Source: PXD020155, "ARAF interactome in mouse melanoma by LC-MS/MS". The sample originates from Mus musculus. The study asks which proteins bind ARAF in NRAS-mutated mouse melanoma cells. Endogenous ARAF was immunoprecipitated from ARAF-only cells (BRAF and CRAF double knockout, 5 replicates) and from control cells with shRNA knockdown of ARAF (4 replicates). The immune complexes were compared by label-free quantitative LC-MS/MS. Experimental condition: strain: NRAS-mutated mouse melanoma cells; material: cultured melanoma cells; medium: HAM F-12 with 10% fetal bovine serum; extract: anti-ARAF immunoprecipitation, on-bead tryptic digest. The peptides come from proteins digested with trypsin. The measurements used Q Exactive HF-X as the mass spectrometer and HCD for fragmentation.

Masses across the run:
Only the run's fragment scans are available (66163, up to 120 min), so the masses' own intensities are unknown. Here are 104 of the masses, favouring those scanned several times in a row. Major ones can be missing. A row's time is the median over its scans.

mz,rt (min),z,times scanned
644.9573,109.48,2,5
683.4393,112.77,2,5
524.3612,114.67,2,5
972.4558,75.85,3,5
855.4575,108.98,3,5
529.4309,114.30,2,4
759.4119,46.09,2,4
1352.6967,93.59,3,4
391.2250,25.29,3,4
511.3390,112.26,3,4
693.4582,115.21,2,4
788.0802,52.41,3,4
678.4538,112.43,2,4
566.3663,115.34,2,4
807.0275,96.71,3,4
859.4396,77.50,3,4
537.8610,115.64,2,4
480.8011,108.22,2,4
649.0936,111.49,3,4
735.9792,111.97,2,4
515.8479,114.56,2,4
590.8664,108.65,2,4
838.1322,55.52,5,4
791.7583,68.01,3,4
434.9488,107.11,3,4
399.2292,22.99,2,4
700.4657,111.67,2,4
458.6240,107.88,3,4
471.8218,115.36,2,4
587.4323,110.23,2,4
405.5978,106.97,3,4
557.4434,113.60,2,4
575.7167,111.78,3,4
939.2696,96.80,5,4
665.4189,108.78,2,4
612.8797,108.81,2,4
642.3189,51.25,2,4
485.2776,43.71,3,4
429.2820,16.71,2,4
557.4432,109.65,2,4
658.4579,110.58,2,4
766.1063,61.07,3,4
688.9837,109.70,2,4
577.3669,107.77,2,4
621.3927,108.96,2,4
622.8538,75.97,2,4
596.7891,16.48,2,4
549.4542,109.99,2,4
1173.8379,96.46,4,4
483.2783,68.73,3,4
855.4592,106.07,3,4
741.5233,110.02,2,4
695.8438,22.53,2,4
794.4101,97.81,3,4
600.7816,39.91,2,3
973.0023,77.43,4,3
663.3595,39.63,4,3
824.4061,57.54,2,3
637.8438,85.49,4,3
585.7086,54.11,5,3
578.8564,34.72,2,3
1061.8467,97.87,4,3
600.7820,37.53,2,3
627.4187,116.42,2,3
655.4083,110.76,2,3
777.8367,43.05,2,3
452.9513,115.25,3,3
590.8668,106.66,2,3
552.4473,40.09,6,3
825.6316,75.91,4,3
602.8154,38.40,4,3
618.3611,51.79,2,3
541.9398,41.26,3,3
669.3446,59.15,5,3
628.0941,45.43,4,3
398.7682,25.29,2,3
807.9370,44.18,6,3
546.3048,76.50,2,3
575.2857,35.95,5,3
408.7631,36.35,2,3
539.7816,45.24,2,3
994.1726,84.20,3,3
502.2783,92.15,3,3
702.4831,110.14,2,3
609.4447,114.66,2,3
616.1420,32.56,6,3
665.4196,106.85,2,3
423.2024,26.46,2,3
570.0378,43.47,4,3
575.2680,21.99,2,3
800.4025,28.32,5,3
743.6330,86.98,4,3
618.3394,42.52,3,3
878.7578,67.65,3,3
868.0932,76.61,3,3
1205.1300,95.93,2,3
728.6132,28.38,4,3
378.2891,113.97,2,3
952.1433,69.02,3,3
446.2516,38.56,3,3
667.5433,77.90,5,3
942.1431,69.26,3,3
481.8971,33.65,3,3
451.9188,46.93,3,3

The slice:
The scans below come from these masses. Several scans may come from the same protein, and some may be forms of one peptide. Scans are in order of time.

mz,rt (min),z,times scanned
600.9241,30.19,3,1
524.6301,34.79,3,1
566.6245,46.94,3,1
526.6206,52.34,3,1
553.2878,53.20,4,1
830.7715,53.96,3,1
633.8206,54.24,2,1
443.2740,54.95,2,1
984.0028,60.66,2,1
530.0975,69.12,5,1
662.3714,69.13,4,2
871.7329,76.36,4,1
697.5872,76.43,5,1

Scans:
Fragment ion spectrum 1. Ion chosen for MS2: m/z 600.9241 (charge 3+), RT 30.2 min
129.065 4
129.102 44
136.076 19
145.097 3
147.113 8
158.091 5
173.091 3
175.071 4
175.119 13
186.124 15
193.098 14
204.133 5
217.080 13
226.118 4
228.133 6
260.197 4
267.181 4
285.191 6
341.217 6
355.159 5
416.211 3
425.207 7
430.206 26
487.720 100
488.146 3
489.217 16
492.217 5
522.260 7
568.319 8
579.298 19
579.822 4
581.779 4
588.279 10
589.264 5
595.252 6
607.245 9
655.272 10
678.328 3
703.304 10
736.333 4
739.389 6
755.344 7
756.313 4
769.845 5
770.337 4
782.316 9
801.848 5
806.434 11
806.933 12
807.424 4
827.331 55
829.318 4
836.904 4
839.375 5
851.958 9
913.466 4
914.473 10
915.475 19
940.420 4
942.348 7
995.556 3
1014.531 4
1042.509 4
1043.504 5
Identified fragments:
175.119: y1
425.207: y3
588.279: y4
703.304: y5
430.206: y6^2
487.720: y7^2
655.272: y10^2
489.217: y11^3
492.217: b4
827.331: b7
942.348: b8
607.245: b10^2
158.091: y1-17
782.316: y12-17^2
193.098: a2
595.252: precursor-17^3
136.076: immonium Y
Suggested sequence: GYDRGYDDRDYYSR (0.99)
Protein: Transformer-2 protein homolog beta (Tra2b, P62996)

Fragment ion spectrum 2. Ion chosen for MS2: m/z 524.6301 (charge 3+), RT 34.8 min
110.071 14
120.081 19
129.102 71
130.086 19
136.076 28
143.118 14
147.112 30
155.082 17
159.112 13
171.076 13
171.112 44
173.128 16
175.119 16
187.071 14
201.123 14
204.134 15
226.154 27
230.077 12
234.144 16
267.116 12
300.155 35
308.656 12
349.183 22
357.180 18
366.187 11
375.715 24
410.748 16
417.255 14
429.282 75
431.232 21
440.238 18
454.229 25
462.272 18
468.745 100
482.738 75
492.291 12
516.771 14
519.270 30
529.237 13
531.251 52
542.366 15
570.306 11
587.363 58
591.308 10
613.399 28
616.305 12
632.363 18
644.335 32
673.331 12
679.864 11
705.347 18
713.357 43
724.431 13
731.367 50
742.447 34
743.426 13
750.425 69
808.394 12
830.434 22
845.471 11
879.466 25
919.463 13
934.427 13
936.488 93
Identified fragments:
147.112: y1
204.134: y2
429.282: y4
542.366: y5
613.399: y6
742.447: y7
531.251: b5
644.335: b6
731.367: b7
366.187: b7^2
830.434: b8
129.102: y1-18
130.086: y1-17
724.431: y7-18
713.357: b7-18
357.180: b7-18^2
300.155: internal VEA
Suggested sequence: RGTTDLSVEALPKGK (0.99)
Protein: ESF1 homolog (Esf1, Q3V1V3)

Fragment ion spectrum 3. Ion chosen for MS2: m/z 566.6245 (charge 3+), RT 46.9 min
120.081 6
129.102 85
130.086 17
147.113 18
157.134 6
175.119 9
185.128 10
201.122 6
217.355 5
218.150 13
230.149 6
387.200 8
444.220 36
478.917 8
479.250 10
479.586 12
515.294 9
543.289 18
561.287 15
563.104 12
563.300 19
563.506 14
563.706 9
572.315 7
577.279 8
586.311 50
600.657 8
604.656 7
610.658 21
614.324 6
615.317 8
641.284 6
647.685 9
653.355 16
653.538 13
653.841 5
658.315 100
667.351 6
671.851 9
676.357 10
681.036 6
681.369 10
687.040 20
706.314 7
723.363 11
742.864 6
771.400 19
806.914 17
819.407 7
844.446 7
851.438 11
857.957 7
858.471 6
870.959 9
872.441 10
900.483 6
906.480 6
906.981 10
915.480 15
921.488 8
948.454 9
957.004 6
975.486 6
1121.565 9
Identified fragments:
175.119: y1
586.311: y5
723.363: y6
1121.565: y10
561.287: y10^2
975.486: b9
387.200: b3-18
479.250: b9-18^2
120.081: immonium F
Suggested sequence: KFETAPGMIHPGAWR (0.90)
Protein: Isoform 5 of Ubiquitin-associated protein 2-like (Ubap2l, Q80X50-5)

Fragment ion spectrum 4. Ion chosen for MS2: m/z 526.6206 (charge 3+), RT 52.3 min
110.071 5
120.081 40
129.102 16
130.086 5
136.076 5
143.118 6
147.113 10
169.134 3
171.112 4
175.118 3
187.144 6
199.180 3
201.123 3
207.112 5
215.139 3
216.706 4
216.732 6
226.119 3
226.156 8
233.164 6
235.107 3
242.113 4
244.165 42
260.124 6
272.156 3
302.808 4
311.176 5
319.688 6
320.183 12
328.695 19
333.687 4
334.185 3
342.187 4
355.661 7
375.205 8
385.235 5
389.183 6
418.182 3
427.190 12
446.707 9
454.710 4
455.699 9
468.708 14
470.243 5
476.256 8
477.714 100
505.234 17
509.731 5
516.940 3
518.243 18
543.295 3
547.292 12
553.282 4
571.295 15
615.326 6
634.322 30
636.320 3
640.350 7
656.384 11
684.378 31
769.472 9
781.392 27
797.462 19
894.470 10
Identified fragments:
147.113: y1
244.165: y2
375.205: y3
476.256: y4
547.292: y5
634.322: y6
781.392: y7
894.470: y8
342.187: b3
470.243: b4
571.295: b5
684.378: b6
797.462: b7
129.102: y1-18
130.086: y1-17
226.156: y2-18
553.282: b5-18
333.687: b6-18^2
543.295: b10-17^2
656.384: a6
769.472: a7
187.144: internal TL-28
207.112: internal FS-28
215.139: internal TL
235.107: internal FS
242.113: internal SAT-18
260.124: internal SAT
120.081: immonium F
Suggested sequence: GQRQTLLFSATMPK (0.99)
Protein: Probable ATP-dependent RNA helicase DDX41 (Ddx41, Q91VN6)

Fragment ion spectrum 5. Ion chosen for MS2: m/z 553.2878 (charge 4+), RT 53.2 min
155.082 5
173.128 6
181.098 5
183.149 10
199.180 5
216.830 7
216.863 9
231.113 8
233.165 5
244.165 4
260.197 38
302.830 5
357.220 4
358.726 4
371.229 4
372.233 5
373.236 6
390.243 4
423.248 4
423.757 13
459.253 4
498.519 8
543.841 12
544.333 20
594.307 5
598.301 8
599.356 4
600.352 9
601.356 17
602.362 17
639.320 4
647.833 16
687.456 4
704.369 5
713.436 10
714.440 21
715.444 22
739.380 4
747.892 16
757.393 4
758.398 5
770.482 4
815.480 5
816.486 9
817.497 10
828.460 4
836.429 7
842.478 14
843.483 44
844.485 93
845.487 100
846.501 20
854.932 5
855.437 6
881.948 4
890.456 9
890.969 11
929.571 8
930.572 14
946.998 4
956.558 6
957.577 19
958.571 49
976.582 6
Identified fragments:
459.253: y7^2
598.301: y9^2
647.833: y10^2
704.369: y11^2
747.892: y12^2
854.932: y14^2
890.456: y15^2
946.998: y16^2
639.320: y10-17^2
739.380: y12-17^2
881.948: y15-17^2
855.437: y14^2 isotope
Suggested sequence: YGPIADVSIVYDQQSRRSR (0.90)
Protein: Transformer-2 protein homolog beta (Tra2b, P62996)

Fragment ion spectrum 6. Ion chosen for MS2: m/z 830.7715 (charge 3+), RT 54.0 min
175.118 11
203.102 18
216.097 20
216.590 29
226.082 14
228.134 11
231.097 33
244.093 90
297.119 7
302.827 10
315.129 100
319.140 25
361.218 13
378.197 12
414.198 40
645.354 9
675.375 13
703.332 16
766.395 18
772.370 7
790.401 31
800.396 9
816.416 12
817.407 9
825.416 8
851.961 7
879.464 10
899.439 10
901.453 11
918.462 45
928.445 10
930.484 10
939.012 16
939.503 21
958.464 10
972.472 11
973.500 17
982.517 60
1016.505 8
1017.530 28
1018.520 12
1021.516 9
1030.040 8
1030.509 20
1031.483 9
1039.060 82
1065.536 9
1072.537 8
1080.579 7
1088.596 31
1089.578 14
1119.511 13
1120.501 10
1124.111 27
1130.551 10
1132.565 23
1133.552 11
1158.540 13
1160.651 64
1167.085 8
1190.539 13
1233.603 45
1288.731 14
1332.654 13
Identified fragments:
378.197: y4
766.395: y8
1160.651: y12
982.517: y20^2
1039.060: y21^2
1088.596: y22^2
1124.111: y23^2
244.093: b2
315.129: b3
414.198: b4
930.484: y19-17^2
226.082: b2-18
297.119: b3-18
216.097: a2
Suggested sequence: NEAVISSSANTQKPALLSSTLSSGK (0.90)
Protein: PHD finger protein 20-like protein 1 (Phf20l1, Q8CCJ9)
Probably co-isolated: EIRESTGAQVQVAGDMLPNSTER, 3+, precursor 830.08. Ions: y1 175.118, y6 703.332, y7 816.416, b9 972.472, y10 1119.511, y11 1190.539

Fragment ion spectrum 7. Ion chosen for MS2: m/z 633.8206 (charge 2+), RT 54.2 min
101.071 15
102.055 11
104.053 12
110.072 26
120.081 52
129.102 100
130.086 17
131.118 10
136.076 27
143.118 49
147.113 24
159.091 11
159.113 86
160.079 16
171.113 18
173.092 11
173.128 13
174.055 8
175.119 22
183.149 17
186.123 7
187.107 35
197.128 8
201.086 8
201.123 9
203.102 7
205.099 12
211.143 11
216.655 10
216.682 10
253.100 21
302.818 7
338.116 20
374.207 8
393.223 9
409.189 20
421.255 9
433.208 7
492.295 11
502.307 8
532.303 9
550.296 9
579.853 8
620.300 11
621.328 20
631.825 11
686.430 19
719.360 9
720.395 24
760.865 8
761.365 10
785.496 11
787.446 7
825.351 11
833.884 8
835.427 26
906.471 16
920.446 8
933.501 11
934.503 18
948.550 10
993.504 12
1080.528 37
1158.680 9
Identified fragments:
393.223: y3
492.295: y4
621.328: y5
720.395: y6
835.427: y7
906.471: y8
993.504: y9
1080.528: y10
187.107: b2
159.113: a2
102.055: immonium E
120.081: immonium F
Suggested sequence: SVSSADVEVARF (0.99)
Protein: BAR/IMD domain-containing adapter protein 2 (Baiap2, B1AZ46)

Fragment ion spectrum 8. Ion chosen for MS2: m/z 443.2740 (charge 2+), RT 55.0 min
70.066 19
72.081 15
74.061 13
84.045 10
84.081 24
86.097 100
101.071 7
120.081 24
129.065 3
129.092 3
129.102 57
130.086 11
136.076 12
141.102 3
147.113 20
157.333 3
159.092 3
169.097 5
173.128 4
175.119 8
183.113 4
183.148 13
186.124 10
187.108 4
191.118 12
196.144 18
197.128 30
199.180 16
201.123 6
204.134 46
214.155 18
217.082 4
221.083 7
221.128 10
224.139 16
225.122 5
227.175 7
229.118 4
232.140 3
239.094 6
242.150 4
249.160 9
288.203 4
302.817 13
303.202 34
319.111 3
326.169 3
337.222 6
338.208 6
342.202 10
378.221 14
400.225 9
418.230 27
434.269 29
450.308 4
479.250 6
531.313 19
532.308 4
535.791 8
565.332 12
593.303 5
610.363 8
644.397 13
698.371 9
Identified fragments:
147.113: y1
204.134: y2
303.202: y3
418.230: y4
531.313: y5
644.397: y6
242.150: b2
129.102: y1-18
130.086: y1-17
186.124: y2-18
187.108: y2-17
224.139: b2-18
225.122: b2-17
337.222: b3-18
338.208: b3-17
450.308: b4-18
565.332: b5-18
101.071: a1
214.155: a2
434.269: precursor-18^2
199.180: internal LL-28
201.123: internal LD-28
227.175: internal LL
229.118: internal LD
342.202: internal LLD
72.081: immonium V
84.045: immonium Q-17
84.081: immonium K-17
86.097: immonium L/I
Suggested sequence: QLLLDVGK (0.99)
Protein: PHD finger protein 20-like protein 1 (Phf20l1, Q8CCJ9)

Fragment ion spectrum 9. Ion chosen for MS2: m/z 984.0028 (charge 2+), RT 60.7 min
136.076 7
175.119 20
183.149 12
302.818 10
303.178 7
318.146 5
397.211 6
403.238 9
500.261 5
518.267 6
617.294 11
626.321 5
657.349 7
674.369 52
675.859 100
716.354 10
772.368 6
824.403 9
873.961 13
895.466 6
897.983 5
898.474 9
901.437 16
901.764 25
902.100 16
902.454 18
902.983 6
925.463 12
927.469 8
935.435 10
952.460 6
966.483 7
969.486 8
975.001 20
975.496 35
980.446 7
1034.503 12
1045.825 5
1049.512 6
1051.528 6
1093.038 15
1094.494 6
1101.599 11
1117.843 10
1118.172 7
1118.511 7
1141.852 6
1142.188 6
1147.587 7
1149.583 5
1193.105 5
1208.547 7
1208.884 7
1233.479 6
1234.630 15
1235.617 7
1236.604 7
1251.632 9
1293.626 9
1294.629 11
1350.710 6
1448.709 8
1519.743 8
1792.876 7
Identified fragments:
175.119: y1
674.369: y5
952.460: y7
1051.528: y8
1251.632: y10
626.321: y10^2
1350.710: y11
675.859: y11^2
873.961: y15^2
902.454: y16^2
318.146: b3
617.294: b6
716.354: b7
1293.626: b12
1792.876: b16
657.349: y5-17
772.368: y6-17
935.435: y7-17
1034.503: y8-17
1147.587: y9-17
1234.630: y10-17
1448.709: y12-17
1519.743: y13-17
898.474: b9-18
975.001: precursor-18^2
975.496: precursor-17^2
136.076: immonium Y
1294.629: b12 isotope
Suggested sequence: YGPIADVSIVYDQQSRR (0.99)
Protein: Transformer-2 protein homolog beta (Tra2b, P62996)

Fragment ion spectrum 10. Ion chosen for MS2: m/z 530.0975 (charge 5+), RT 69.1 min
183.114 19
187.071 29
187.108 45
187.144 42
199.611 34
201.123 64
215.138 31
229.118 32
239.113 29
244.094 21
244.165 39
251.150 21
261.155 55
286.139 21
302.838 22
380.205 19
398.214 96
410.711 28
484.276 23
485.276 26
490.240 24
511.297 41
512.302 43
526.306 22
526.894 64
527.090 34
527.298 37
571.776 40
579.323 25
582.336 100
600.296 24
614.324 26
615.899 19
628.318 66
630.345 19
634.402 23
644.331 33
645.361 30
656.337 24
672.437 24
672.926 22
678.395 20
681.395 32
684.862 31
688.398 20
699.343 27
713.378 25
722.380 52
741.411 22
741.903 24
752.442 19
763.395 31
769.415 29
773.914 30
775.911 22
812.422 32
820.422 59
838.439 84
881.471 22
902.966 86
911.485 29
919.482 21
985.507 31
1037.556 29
Identified fragments:
261.155: y3
398.214: y4
199.611: y4^2
511.297: y5
582.336: y6
681.395: y7
752.442: y8
881.471: y9
1037.556: y11
645.361: y18^3
600.296: b6
713.378: b7
490.240: b9^2
571.776: b10^2
628.318: b11^2
684.862: b12^2
741.411: b13^2
187.108: y2-17
380.205: y4-18
183.114: b2-17
286.139: internal ADV
Suggested sequence: KADVDAIHEYLLLKGVEAVAIHGGK (0.99)
Protein: Probable ATP-dependent RNA helicase DDX41 (Ddx41, Q91VN6)

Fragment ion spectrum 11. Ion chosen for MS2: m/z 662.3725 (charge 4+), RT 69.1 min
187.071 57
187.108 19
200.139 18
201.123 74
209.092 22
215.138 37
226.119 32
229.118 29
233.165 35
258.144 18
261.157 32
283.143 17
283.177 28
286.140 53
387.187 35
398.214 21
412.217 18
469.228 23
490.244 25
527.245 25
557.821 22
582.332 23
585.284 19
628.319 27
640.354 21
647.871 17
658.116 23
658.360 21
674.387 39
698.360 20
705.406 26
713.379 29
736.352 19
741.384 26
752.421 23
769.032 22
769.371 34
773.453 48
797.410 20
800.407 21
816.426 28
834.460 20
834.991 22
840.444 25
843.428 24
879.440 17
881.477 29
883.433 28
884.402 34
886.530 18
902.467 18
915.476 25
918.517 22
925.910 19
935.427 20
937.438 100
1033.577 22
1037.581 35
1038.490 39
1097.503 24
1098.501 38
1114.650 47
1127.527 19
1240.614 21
Same neutral mass as scan 10, in a different charge state and at about the same time. Recurring here: scan 10's b7, b9^2, b11^2, y3, y4, y6 and y9.
Identified fragments:
261.157: y3
398.214: y4
582.332: y6
881.477: y9
1037.581: y11
200.139: b2
713.379: b7
490.244: b9^2
628.319: b11^2
187.108: y2-17
658.116: precursor-17^4
Suggested sequence: KADVDAIHEYLLLKGVEAVAIHGGK (0.90)
Protein: Probable ATP-dependent RNA helicase DDX41 (Ddx41, Q91VN6)

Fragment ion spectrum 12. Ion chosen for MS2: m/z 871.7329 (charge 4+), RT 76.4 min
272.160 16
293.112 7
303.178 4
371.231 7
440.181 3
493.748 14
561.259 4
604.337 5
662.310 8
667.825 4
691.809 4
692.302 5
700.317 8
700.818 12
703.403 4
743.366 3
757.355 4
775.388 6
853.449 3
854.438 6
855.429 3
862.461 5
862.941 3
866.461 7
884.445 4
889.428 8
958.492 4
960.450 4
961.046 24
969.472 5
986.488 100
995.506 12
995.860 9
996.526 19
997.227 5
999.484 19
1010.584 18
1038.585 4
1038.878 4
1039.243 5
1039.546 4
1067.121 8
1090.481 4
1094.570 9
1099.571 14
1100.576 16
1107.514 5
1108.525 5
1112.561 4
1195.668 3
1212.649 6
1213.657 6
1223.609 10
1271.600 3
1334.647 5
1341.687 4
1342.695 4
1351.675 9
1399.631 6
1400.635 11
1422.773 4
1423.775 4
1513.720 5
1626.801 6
Identified fragments:
604.337: y5
703.403: y6
866.461: y7
995.506: y8
1094.570: y9
1223.609: y10
1351.675: y11
1039.546: y19^2
995.860: y28^3
1038.585: y29^3
272.160: b3
371.231: b4
961.046: b20^2
1010.584: b21^2
1067.121: b22^2
1195.668: b24^2
1334.647: y11-17
667.825: y11-17^2
Suggested sequence: SALVKPVTINVGRAGAASLDVIQEVEYVKEEAK (0.90)
Protein: Probable ATP-dependent RNA helicase DDX41 (Ddx41, Q91VN6)

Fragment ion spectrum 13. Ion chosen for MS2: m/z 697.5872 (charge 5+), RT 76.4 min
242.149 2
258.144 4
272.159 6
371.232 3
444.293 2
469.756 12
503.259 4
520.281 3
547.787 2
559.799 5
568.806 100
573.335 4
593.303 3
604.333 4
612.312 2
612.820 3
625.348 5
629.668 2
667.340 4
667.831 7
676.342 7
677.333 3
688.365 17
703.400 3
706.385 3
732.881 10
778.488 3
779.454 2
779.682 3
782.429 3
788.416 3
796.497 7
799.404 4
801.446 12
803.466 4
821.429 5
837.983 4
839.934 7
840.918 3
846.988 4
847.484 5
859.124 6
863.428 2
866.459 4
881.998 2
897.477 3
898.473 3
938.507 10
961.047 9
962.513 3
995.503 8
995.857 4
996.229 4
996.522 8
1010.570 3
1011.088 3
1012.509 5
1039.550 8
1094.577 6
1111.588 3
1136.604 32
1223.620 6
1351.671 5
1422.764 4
Same neutral mass as scan 12, in a different charge state and at about the same time. Shared peaks include that scan's y6, y7, y8, y9, y10, y11, y19^2 and y28^3.
Identified fragments:
604.333: y5
703.400: y6
866.459: y7
995.503: y8
1094.577: y9
547.787: y9^2
1223.620: y10
612.312: y10^2
1351.671: y11
676.342: y11^2
732.881: y12^2
782.429: y13^2
839.934: y14^2
1039.550: y19^2
859.124: y24^3
995.857: y28^3
272.159: b3
371.232: b4
796.497: b8
803.466: b17^2
846.988: b18^2
961.047: b20^2
1010.570: b21^2
667.340: y11-18^2
667.831: y11-17^2
778.488: b8-18
779.454: b8-17
837.983: b18-18^2
520.281: internal EYVK
847.484: b18^2 isotope
Suggested sequence: SALVKPVTINVGRAGAASLDVIQEVEYVKEEAK (0.99)
Protein: Probable ATP-dependent RNA helicase DDX41 (Ddx41, Q91VN6)

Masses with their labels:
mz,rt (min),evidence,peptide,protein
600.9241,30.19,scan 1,GYDRGYDDRDYYSR,Tra2b
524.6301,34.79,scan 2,RGTTDLSVEALPKGK,Esf1
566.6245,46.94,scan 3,KFETAPGMIHPGAWR,Ubap2l
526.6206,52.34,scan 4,GQRQTLLFSATMPK,Ddx41
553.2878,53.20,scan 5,YGPIADVSIVYDQQSRRSR,Tra2b
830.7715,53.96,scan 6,NEAVISSSANTQKPALLSSTLSSGK,Phf20l1
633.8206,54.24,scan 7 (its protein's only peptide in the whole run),SVSSADVEVARF,Baiap2 (rests on one peptide)
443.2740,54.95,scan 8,QLLLDVGK,Phf20l1
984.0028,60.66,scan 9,YGPIADVSIVYDQQSRR,Tra2b
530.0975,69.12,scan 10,KADVDAIHEYLLLKGVEAVAIHGGK,Ddx41
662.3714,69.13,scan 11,KADVDAIHEYLLLKGVEAVAIHGGK,Ddx41
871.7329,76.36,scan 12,SALVKPVTINVGRAGAASLDVIQEVEYVKEEAK,Ddx41
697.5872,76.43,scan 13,SALVKPVTINVGRAGAASLDVIQEVEYVKEEAK,Ddx41

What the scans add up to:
- Scans 1, 5 and 9: 3 peptides of Transformer-2 protein homolog beta (Tra2b, P62996). These scans cover residues 141-159 and 225-238 of its 288 residues.
- Scans 4, 10, 11, 12 and 13: 3 peptides of Probable ATP-dependent RNA helicase DDX41 (Ddx41, Q91VN6). These scans cover residues 367-380, 388-420 and 442-466 of its 622 residues.
- Scans 6 and 8: 2 peptides of PHD finger protein 20-like protein 1 (Phf20l1, Q8CCJ9). These scans cover residues 322-346 and 996-1003 of its 1013 residues.